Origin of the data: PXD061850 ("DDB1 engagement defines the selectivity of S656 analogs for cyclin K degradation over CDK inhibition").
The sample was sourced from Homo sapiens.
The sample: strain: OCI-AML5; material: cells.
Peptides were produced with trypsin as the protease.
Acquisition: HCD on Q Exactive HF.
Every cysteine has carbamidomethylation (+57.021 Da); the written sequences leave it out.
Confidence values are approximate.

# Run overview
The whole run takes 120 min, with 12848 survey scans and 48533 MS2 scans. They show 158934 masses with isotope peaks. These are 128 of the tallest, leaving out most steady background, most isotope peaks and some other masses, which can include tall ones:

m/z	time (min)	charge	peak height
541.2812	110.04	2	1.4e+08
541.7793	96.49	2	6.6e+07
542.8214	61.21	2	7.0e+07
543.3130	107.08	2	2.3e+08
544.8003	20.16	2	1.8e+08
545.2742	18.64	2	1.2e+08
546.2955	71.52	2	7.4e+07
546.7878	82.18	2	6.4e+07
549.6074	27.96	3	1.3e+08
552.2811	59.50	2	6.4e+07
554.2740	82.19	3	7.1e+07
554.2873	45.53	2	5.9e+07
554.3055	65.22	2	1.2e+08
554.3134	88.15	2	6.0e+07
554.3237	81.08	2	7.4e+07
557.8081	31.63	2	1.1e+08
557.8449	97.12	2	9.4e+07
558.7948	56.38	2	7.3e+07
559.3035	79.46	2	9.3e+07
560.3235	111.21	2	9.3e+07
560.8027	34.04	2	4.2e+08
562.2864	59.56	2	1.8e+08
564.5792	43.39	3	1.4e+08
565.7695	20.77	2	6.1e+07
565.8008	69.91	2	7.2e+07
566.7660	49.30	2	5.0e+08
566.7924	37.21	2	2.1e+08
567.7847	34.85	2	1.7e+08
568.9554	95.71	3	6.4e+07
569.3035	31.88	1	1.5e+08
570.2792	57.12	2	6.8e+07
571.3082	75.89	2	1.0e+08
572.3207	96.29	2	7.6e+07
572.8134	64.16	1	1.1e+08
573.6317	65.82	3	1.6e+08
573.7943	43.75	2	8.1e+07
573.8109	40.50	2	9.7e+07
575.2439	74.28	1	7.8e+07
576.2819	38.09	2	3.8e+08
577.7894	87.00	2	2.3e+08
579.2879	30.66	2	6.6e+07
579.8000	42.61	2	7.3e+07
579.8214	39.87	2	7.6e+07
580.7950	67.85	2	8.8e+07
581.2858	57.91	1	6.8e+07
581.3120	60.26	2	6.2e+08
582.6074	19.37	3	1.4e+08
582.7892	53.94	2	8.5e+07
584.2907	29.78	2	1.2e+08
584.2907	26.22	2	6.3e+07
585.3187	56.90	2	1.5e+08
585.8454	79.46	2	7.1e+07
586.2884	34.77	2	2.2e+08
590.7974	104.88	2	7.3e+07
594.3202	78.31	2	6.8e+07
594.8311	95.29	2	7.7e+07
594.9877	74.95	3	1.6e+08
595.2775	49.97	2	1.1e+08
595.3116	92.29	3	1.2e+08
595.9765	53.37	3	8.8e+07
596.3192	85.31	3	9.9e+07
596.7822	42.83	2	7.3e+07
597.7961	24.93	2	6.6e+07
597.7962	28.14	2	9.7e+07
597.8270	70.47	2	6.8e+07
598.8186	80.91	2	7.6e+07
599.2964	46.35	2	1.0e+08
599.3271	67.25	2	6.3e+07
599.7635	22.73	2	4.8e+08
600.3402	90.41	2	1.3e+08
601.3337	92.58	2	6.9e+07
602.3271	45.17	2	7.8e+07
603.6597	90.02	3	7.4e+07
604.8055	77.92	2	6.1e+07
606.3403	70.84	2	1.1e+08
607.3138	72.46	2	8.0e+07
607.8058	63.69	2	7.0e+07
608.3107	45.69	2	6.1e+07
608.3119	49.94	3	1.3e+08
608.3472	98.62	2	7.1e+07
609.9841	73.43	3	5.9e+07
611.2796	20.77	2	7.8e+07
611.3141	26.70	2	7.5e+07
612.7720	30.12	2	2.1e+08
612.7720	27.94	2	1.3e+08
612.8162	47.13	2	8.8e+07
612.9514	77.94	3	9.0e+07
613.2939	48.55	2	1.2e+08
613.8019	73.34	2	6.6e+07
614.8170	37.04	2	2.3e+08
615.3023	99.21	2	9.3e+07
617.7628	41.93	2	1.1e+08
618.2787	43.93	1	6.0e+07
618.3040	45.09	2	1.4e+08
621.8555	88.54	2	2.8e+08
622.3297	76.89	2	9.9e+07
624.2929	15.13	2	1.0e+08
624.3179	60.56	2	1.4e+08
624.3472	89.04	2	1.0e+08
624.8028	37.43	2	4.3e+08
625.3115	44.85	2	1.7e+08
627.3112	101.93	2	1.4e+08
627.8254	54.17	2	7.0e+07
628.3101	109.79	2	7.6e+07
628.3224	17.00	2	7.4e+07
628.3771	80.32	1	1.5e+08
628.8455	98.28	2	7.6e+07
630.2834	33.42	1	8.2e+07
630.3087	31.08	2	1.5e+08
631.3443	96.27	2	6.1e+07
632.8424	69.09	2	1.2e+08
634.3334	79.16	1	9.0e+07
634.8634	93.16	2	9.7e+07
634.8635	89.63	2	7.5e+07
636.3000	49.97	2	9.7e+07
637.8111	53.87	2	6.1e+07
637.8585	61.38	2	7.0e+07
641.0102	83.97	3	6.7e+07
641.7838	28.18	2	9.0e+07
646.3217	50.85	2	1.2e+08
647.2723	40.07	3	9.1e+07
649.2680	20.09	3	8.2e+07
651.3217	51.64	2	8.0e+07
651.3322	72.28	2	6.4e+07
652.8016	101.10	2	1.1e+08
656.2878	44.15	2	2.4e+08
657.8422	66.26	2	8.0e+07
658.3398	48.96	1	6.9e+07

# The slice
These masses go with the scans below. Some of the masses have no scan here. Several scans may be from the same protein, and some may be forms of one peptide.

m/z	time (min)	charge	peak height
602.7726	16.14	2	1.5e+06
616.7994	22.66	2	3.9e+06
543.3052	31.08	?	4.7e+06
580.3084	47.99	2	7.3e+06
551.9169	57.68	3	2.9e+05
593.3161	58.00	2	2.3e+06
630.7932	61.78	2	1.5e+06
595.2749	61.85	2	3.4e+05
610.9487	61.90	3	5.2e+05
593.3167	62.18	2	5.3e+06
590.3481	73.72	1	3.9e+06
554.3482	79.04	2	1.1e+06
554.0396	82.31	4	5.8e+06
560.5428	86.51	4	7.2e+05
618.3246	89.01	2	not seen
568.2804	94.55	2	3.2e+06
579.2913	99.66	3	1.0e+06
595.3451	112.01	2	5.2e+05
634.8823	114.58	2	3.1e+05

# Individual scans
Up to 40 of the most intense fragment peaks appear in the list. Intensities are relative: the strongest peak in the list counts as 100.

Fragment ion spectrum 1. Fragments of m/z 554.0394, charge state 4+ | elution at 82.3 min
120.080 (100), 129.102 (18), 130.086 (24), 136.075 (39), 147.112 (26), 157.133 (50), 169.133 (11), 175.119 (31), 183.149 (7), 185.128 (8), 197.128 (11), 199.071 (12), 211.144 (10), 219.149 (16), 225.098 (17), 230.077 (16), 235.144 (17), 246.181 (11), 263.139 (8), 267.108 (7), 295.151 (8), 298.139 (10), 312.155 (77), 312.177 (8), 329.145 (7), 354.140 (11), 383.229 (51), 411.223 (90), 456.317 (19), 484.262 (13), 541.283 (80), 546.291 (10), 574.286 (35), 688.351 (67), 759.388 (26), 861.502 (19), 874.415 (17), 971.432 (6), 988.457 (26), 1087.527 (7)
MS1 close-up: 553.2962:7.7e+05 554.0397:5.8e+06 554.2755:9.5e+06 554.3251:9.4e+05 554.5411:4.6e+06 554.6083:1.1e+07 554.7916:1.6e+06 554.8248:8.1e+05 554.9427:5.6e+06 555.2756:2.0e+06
Assignments: y1 +K 147.11, y2 +V 246.18, y4 +PL 456.32, b2 +AI 185.13, y1-18 129.10, y1-17 130.09, a2 157.13, SHE internal 354.14, F immonium 120.08
Candidate sequences:
1. AISHEHSPSDLEAHFVPLVK (0.60)
2. anything else (0.40)
Protein: Serine/threonine-protein phosphatase 2A 65 kDa regulatory subunit A alpha isoform (PPP2R1A, P30153), if the peptide is right

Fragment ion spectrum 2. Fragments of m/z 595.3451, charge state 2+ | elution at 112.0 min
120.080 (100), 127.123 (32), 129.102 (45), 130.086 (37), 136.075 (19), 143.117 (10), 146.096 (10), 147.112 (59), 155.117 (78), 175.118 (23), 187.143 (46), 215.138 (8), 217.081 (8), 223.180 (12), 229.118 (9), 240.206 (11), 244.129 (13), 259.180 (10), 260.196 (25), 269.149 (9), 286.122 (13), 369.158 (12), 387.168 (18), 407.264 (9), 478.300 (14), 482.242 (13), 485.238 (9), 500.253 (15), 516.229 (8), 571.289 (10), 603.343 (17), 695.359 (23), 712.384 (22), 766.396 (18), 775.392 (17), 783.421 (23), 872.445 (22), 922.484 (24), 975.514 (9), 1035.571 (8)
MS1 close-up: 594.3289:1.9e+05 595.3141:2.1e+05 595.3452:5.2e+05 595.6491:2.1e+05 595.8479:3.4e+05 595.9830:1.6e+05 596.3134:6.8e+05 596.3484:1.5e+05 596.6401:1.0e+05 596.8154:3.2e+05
Assignments: y1 +K 147.11, y2 +L 260.20, y3 +F 407.26, y4 +A 478.30, y8 922.48, y9 +I 1035.57, b1 +[+26.0157]-K 155.12, b6 712.38, b7 +A 783.42, y1-18 129.10, y1-17 130.09, b6-17 695.36, b7-17 766.40, a1 127.12, a2 240.21, SE internal 217.08, LD internal 229.12, F immonium 120.08
Candidate sequences:
1. [+26.0157]-KISELDAFLK (0.90)
Protein: Proteasome activator complex subunit 1 (PSME1, Q06323)

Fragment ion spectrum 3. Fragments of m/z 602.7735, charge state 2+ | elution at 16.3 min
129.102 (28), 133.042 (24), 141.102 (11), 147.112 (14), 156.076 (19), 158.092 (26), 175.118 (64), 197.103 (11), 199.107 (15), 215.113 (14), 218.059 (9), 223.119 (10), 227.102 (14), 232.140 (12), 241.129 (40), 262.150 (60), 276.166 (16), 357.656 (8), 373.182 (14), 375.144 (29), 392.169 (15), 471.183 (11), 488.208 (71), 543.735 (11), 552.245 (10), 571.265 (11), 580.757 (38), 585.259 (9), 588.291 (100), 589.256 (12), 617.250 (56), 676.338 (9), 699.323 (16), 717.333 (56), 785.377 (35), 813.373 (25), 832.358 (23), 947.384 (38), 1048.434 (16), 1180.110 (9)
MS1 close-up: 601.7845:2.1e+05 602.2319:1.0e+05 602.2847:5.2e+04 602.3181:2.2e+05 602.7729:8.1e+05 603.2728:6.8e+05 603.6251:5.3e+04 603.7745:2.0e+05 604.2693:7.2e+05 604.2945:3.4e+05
Assignments: y1 +R 175.12, y2 +G 232.14, y3 +C 392.17, y5 +PV 588.29, y6 +E 717.33, y7 +D 832.36, y8 +D 947.38, y9(2+) +R 552.25, b3 +TRD 373.18, b4 +D 488.21, b5 +E 617.25, b6(2+) +P 357.66, b7 +V 813.37, y1-17 158.09, y2-17 215.11, y3-17 375.14, y5-17 571.27, y6-18 699.32, y9-17(2+) 543.74, b2-17 241.13, b4-17 471.18, a5 589.26, a7 785.38, EP-28 internal 199.11, CG internal 218.06, EP internal 227.10, C(cam) immonium 133.04
Candidate sequences:
1. TRDDEPVCGR (0.99)
Protein: Adipocyte plasma membrane-associated protein (APMAP, Q9HDC9)

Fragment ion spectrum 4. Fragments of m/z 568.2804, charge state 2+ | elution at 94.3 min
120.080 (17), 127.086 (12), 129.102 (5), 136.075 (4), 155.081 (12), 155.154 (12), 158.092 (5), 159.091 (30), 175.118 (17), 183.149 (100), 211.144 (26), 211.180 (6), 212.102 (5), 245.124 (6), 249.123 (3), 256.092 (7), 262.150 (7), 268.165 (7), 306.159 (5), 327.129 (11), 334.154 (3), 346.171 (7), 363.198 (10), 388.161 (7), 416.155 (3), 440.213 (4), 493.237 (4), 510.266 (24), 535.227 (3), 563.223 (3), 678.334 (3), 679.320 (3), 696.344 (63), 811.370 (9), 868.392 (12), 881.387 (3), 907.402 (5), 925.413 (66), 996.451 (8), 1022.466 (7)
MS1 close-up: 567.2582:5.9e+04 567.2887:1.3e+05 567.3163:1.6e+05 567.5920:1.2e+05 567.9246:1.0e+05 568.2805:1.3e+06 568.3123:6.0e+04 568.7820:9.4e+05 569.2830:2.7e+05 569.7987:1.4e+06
Assignments: y1 +R 175.12, y2 +S 262.15, y3 +T 363.20, y4 +F 510.27, y5 +W 696.34, y6 +D 811.37, y7 +G 868.39, y8 +G 925.41, y9 +A 996.45, b2 +[+26.0157]-LA 211.14, b3 +G 268.17, b5 +GD 440.21, y1-17 158.09, y2-17 245.12, y3-17 346.17, y4-17 493.24, y5-18 678.33, y5-17 679.32, y8-18 907.40, a2 183.15, FT internal 249.12, WF-28 internal 306.16, WF internal 334.15, GGDW internal 416.16, F immonium 120.08, W immonium 159.09
Candidate sequences:
1. [+26.0157]-LAGGDWFTSR (0.85)
2. anything else (0.15)
Protein: Serine/threonine-protein phosphatase 2A 65 kDa regulatory subunit A alpha isoform (PPP2R1A, P30153)

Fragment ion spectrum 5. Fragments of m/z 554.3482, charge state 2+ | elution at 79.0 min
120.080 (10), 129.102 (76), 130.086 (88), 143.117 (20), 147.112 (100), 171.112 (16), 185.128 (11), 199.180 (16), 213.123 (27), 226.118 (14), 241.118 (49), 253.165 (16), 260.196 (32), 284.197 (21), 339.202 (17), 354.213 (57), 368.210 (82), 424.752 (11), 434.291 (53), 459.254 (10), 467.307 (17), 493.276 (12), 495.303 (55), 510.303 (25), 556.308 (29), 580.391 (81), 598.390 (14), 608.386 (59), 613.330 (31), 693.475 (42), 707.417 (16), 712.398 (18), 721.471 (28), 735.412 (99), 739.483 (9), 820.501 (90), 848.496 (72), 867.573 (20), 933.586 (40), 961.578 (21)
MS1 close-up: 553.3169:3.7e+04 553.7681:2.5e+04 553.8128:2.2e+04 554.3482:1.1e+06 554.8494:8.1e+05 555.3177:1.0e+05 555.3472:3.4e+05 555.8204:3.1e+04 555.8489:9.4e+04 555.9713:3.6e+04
Assignments: y1 +K 147.11, y2 +L 260.20, y5 +PQL 598.39, y7 +IR 867.57, y7(2+) 434.29, b2 +[+26.0157]-VD 241.12, b4 +IR 510.30, b6 +PQ 735.41, b6(2+) 368.21, b7 +L 848.50, b7(2+) 424.75, b8 +L 961.58, y1-18 129.10, y1-17 130.09, b4-17 493.28, a2 213.12, a6 707.42, a7 820.50, a8 933.59, PQ internal 226.12, PQL internal 339.20, IRPQ internal 495.30
Candidate sequences:
1. [+26.0157]-VDIRPQLLK (0.85)
2. anything else (0.15)
Protein: Heterochromatin protein 1-binding protein 3 (HP1BP3, Q5SSJ5)

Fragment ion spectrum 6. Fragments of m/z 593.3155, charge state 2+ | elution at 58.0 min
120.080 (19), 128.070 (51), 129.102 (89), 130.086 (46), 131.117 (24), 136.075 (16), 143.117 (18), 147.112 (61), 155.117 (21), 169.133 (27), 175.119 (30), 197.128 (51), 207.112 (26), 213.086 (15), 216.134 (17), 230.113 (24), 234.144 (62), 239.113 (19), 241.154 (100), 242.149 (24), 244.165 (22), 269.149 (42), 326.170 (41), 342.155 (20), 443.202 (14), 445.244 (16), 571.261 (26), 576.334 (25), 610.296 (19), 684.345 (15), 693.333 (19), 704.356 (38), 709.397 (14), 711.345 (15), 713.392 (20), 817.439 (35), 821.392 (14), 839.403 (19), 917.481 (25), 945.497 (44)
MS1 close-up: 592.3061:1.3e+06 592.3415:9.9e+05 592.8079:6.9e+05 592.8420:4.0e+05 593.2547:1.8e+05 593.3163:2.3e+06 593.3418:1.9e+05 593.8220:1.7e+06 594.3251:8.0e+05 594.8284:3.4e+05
Assignments: y1 +K 147.11, y2 +S 234.14, y5 +TQI 576.33, y6 +H 713.39, y8 +GF 917.48, b2 +[+26.0157]-LE 269.15, b3 +G 326.17, b5 +FH 610.30, b6 +T 711.35, b7 +Q 839.40, y1-18 129.10, y1-17 130.09, y2-18 216.13, b6-18 693.33, b7-18 821.39, a2 241.15, TQ internal 230.11, HT internal 239.11, QI internal 242.15, GFH internal 342.16, GFHT internal 443.20, F immonium 120.08
Candidate sequences:
1. [+26.0157]-LEGFHTQISK (0.90)
Protein: Proteasome activator complex subunit 1 (PSME1, Q06323)

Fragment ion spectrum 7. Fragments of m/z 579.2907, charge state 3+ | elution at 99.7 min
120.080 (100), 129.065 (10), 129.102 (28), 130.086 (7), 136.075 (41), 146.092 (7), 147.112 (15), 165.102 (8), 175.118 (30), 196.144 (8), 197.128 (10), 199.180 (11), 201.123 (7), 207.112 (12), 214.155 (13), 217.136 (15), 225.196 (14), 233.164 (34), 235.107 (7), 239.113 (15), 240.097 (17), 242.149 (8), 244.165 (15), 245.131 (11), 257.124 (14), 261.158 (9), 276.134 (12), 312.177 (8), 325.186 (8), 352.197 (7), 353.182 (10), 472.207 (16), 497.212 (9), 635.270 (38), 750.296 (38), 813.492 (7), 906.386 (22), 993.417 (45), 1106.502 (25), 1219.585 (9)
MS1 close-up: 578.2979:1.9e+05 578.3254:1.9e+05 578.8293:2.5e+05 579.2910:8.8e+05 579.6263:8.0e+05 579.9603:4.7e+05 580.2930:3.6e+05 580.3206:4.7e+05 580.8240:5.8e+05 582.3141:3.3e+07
Assignments: y1 +R 175.12, y2 +H 312.18, y3 +C 472.21, y4 +Y 635.27, y5 +D 750.30, y7 +GV 906.39, y8 +S 993.42, y8(2+) 497.21, y9 +L 1106.50, y10 +I 1219.59, b2 +LF 261.16, a2 233.16, LS internal 201.12, QI-28 internal 214.16, QI internal 242.15, QQ internal 257.12, FQ internal 276.13, F immonium 120.08, Y immonium 136.08
Candidate sequences:
1. LFQQILSGVDYCHR (0.99)
Protein: 5'-AMP-activated protein kinase catalytic subunit alpha-1 (PRKAA1, Q13131)

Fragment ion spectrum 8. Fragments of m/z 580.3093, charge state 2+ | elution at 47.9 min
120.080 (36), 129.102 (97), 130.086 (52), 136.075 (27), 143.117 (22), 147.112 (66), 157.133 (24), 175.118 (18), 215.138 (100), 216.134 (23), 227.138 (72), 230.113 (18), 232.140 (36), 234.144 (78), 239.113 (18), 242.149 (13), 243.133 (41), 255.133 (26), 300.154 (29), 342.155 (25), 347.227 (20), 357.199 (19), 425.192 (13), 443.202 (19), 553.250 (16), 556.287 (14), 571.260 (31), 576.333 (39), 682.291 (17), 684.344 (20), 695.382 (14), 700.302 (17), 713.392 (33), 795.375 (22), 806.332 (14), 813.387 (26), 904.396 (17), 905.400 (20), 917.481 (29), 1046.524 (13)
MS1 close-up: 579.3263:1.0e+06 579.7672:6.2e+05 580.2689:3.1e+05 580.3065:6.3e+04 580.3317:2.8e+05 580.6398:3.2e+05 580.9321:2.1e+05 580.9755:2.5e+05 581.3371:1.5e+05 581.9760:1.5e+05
Against scan 6, this peptide measures about 26.01 Da lighter. Recurring here: scan 6's y1, y2, y5, y6 and y8. Moved by the same mass: scan 6's b2 to 243.13, b3 to 300.15, b7 to 813.39.
Assignments: y1 +K 147.11, y2 +S 234.14, y3 +I 347.23, y5 +TQ 576.33, y6 +H 713.39, y6(2+) 357.20, y8 +GF 917.48, y9 +E 1046.52, b2 +LE 243.13, b3 +G 300.15, b7 813.39, y1-18 129.10, y1-17 130.09, y2-18 216.13, y6-18 695.38, b7-18 795.38, a2 215.14, TQ internal 230.11, HT internal 239.11, QI internal 242.15, GFH internal 342.16, GFHT internal 443.20, F immonium 120.08
Candidate sequences:
1. LEGFHTQISK (0.99)
Protein: Proteasome activator complex subunit 1 (PSME1, Q06323)

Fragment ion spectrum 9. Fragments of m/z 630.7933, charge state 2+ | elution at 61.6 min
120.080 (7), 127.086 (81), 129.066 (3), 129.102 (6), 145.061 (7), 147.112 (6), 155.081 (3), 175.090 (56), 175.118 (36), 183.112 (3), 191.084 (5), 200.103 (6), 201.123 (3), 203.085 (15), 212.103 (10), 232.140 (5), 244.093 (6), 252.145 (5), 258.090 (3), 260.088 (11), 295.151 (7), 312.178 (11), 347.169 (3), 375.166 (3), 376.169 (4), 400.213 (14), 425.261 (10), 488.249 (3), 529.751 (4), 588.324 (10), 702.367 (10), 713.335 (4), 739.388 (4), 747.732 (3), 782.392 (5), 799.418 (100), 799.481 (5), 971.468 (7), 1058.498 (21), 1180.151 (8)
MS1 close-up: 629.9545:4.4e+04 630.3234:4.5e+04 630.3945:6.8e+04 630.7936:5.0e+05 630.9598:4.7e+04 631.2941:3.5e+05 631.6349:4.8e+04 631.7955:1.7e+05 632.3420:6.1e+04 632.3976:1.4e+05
Assignments: y1 +R 175.12, y2 +H 312.18, y3 +L 425.26, y4 +Y 588.32, y5 +N 702.37, y6 +P 799.42, y6(2+) 400.21, y8 +GD 971.47, y9 +S 1058.50, y9(2+) 529.75, b2 +AM 203.09, y2-17 295.15, y6-17 782.39, a2 175.09, SG internal 145.06, PN internal 212.10, SGD internal 260.09, PNY internal 375.17, PNYL internal 488.25
Candidate sequences:
1. AMSGDPNYLHR (0.99)
Protein: Serine/threonine-protein phosphatase 2A 65 kDa regulatory subunit A alpha isoform (PPP2R1A, P30153)

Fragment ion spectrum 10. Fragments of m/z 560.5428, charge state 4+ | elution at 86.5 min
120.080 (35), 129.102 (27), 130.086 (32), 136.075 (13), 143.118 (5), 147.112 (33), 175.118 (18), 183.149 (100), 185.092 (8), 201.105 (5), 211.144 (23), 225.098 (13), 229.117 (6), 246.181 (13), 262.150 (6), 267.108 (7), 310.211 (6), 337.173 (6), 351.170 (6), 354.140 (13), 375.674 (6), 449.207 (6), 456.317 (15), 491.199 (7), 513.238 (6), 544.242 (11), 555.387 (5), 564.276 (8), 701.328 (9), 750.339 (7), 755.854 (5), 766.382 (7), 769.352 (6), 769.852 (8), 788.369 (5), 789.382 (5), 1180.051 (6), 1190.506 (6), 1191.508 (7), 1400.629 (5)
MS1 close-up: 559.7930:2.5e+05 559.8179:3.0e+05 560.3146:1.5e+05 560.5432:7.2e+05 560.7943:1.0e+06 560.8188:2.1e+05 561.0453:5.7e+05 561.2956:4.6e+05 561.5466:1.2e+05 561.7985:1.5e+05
Assignments: y1 +K 147.11, y2 +V 246.18, y4 +PL 456.32, y5 +V 555.39, b2 +[+26.0157]-AI 211.14, b5 +SHE 564.28, b6 +H 701.33, b6(2+) 351.17, b7 +S 788.37, b10(2+) +PSD 544.24, b13 +LEA 1400.63, b14(2+) +H 769.35, b14(3+) 513.24, y1-18 129.10, y1-17 130.09, a2 183.15, SP internal 185.09, SH internal 225.10, DL internal 229.12, HE internal 267.11, VPL internal 310.21, SHE internal 354.14, SHEH internal 491.20, F immonium 120.08, b14(2+) iso1 769.85
Candidate sequences:
1. [+26.0157]-AISHEHSPSDLEAHFVPLVK (0.85)
2. anything else (0.15)
Protein: Serine/threonine-protein phosphatase 2A 65 kDa regulatory subunit A alpha isoform (PPP2R1A, P30153)

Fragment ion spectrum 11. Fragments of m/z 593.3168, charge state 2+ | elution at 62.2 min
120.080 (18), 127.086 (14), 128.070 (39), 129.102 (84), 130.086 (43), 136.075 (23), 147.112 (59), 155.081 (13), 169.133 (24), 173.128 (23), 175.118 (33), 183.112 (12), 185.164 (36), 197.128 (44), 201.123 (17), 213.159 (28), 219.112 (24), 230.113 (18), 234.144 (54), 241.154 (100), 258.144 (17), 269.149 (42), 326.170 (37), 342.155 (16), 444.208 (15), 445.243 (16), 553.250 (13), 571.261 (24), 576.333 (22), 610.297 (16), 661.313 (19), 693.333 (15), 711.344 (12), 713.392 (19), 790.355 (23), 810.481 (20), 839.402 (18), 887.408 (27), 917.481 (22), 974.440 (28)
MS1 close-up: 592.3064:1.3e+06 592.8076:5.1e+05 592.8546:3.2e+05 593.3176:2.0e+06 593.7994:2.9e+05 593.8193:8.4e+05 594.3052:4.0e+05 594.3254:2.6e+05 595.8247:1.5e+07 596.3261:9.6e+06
Same precursor as scan 6, but 4 min later. Shared peaks include scan 6's b5, b6, b7, y1, y2, y5, y6 and y8.
Assignments: y1 +K 147.11, y2 +S 234.14, y5 +TQI 576.33, y6 +H 713.39, y8 +GF 917.48, b2 +[+26.0157]-LE 269.15, b3 +G 326.17, b5 +FH 610.30, b6 +T 711.34, b7 +Q 839.40, y1-18 129.10, y1-17 130.09, b6-18 693.33, a2 241.15, IS-28 internal 173.13, IS-18 internal 183.11, IS internal 201.12, TQ internal 230.11, GFH internal 342.16, F immonium 120.08
Candidate sequences:
1. [+26.0157]-LEGFHTQISK (0.90)
Protein: Proteasome activator complex subunit 1 (PSME1, Q06323)

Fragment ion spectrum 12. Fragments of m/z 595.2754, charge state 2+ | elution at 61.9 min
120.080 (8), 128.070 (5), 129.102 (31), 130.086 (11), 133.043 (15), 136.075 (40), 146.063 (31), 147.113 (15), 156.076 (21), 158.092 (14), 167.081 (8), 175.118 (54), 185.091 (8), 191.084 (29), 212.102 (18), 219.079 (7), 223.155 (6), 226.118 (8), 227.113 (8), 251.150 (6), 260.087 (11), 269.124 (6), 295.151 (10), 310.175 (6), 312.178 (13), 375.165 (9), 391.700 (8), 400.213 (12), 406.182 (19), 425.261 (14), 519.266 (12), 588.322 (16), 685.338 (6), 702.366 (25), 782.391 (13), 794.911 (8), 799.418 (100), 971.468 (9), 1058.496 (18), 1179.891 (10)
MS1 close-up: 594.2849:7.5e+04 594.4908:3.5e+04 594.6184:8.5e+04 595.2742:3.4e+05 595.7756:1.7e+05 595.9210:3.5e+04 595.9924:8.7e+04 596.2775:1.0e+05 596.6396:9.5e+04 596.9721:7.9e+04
Against scan 9, this peptide measures about 71.04 Da lighter. Recurring here: that scan's y2, y3, y4, y5, y6, y6(2+), y8 and y9.
Assignments: y1 +R 175.12, y2 +H 312.18, y3 +L 425.26, y4 +Y 588.32, y5 +N 702.37, y6 +P 799.42, y6(2+) 400.21, y8 +GD 971.47, y9 +S 1058.50, b2 +MS 219.08, y1-17 158.09, y2-17 295.15, y5-17 685.34, y6-17 782.39, y6-17(2+) 391.70, a2 191.08, PN internal 212.10, LH-28 internal 223.16, LH internal 251.15, SGD internal 260.09, PNY internal 375.17, Y immonium 136.08
Candidate sequences:
1. MSGDPNYLHR (0.99)
Protein: Serine/threonine-protein phosphatase 2A 65 kDa regulatory subunit A alpha isoform (PPP2R1A, P30153)

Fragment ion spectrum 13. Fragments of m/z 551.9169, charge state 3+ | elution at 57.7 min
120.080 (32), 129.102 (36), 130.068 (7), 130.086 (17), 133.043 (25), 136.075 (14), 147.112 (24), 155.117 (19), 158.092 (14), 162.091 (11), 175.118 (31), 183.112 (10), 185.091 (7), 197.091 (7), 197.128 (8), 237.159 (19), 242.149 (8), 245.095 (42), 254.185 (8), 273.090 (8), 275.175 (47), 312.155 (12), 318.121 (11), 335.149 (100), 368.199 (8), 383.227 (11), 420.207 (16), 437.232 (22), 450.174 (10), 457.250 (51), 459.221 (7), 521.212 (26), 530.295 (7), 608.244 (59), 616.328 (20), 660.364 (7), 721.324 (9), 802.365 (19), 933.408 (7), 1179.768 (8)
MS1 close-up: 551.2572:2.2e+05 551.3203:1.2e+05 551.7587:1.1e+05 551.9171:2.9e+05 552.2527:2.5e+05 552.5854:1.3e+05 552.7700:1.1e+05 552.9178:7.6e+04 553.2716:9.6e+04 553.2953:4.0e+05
Assignments: y1 +R 175.12, y2 +C 335.15, y3 +D 450.17, y4 +A 521.21, y5 +S 608.24, y6 +L 721.32, b2 +[+26.0157]-VK 254.19, b3 +E 383.23, b4 +F 530.30, b7 +CEN 933.41, y1-17 158.09, y2-17 318.12, b2-17 237.16, b3-18(2+) 183.11, F immonium 120.08, C(cam) immonium 133.04
Candidate sequences:
1. [+26.0157]-VKEFCENLSADCR (0.85)
2. anything else (0.15)
Protein: Serine/threonine-protein phosphatase 2A 65 kDa regulatory subunit A alpha isoform (PPP2R1A, P30153)

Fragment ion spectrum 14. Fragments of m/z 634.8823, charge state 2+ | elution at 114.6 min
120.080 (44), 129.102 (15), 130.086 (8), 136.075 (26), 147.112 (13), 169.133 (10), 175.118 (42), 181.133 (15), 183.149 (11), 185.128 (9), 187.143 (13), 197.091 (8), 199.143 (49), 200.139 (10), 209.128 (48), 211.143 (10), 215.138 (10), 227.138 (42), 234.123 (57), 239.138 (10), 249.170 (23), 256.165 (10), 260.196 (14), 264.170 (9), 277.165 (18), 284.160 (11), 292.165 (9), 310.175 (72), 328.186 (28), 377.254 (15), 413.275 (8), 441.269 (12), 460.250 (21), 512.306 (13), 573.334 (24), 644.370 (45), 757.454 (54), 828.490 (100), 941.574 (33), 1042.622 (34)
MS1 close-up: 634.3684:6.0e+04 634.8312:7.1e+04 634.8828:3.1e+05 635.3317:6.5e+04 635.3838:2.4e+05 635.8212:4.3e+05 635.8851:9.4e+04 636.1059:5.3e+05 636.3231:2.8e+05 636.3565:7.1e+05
Assignments: y1 +R 175.12, y4 +GVE 460.25, y5 +L 573.33, y6 +A 644.37, y7 +L 757.45, y8 +A 828.49, y9 +I 941.57, y10 +T 1042.62, b2 +[+26.0157]-LS 227.14, b3 +T 328.19, b4 +I 441.27, b5 +A 512.31, b2-18 209.13, b3-18 310.18, a2 199.14, a4 413.28, IA internal 185.13, TI-28 internal 187.14, TI internal 215.14, ALA internal 256.17
Candidate sequences:
1. [+26.0157]-LSTIALALGVER (0.90)
Protein: Serine/threonine-protein phosphatase 2A 65 kDa regulatory subunit A alpha isoform (PPP2R1A, P30153) (or a close relative)

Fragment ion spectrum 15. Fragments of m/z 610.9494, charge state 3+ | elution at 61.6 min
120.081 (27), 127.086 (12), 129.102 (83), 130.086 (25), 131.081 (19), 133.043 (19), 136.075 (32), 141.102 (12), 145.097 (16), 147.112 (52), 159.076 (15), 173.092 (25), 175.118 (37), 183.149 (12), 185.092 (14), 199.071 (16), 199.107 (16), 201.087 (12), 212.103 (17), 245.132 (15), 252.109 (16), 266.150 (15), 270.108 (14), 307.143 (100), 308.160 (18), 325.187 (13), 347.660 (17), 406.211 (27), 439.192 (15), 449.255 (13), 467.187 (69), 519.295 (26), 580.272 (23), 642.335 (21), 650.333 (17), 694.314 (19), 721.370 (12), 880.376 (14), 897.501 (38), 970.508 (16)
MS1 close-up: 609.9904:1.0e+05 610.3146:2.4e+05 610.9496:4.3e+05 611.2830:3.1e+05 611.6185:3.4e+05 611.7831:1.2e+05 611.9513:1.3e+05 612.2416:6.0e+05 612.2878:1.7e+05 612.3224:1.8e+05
Assignments: y1 +K 147.11, y2 +C 307.14, y3 +V 406.21, y4 +L 519.30, y5 +M 650.33, y6 +A 721.37, b2 +[+26.0157]-SS 201.09, b4 +EH 467.19, b5 +I 580.27, b6 +N 694.31, b6(2+) 347.66, b8 +EG 880.38, y1-18 129.10, y1-17 130.09, a2 173.09, a4 439.19, ML internal 245.13, C(cam) immonium 133.04
Candidate sequences:
1. [+26.0157]-SSEHINEGETAMLVCK (0.90)
Protein: Basigin (BSG, P35613)

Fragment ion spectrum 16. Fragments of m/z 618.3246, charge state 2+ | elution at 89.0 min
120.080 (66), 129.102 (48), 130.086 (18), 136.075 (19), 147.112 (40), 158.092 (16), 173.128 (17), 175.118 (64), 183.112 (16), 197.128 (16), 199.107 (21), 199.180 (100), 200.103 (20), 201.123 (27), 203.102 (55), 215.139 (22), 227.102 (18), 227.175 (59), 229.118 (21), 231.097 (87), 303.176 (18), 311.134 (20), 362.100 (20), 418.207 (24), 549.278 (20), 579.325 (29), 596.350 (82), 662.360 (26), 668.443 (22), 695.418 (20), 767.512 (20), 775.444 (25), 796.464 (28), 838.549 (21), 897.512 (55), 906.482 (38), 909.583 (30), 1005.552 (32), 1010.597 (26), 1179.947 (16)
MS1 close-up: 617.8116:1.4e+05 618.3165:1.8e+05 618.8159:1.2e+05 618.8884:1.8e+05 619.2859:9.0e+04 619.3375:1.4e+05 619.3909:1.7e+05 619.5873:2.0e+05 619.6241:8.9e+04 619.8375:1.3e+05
Assignments: y1 +R 175.12, y4 +NPY 549.28, y5 +L 662.36, y6 +L 775.44, y7 +M 906.48, y8 +V 1005.55, b2 +TE 231.10, y1-17 158.09, y3-17 418.21, a2 203.10, Y immonium 136.08
Candidate sequences:
1. TEVMLLNPYR (0.99)
Protein: PMS1 protein homolog 1 (PMS1, P54277)
Likely co-fragmented peptide: ILITTVPPNLR/2 at m/z 618.89, with b2 227.18, y5 596.35, y6 695.42, y7 796.46, y8 897.51, y9 1010.60

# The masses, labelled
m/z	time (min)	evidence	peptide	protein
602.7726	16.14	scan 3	TRDDEPVCGR	APMAP
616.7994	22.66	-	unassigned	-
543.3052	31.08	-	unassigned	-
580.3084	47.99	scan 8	LEGFHTQISK	PSME1
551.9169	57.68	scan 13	[+26.0157]-VKEFCENLSADCR	PPP2R1A
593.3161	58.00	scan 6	[+26.0157]-LEGFHTQISK	PSME1
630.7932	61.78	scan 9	AMSGDPNYLHR	PPP2R1A
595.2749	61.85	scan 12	MSGDPNYLHR	PPP2R1A
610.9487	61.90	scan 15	[+26.0157]-SSEHINEGETAMLVCK	BSG
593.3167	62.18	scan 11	[+26.0157]-LEGFHTQISK	PSME1
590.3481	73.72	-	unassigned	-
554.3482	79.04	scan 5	[+26.0157]-VDIRPQLLK	HP1BP3
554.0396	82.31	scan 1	AISHEHSPSDLEAHFVPLVK (uncertain)	PPP2R1A, if the peptide is right
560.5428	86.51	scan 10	[+26.0157]-AISHEHSPSDLEAHFVPLVK	PPP2R1A
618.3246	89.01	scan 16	TEVMLLNPYR	PMS1
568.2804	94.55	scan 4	[+26.0157]-LAGGDWFTSR	PPP2R1A
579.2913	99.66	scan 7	LFQQILSGVDYCHR	PRKAA1
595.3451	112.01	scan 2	[+26.0157]-KISELDAFLK	PSME1
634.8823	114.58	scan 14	[+26.0157]-LSTIALALGVER	PPP2R1A (or a close relative)

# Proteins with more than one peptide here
- Scans 2, 6, 8 and 11: 2 peptides of Proteasome activator complex subunit 1 (PSME1, Q06323). These scans cover residues 36-45 and 167-176 of its 249 residues.
- Scans 4, 9, 10, 12, 13 and 14: 6 peptides of Serine/threonine-protein phosphatase 2A 65 kDa regulatory subunit A alpha isoform (PPP2R1A, P30153). These scans cover residues 35-46, 114-133, 135-144, 306-318 and 488-498 of its 589 residues. 1 of the peptides could also come from a close relative. Scan 1 may belong here too.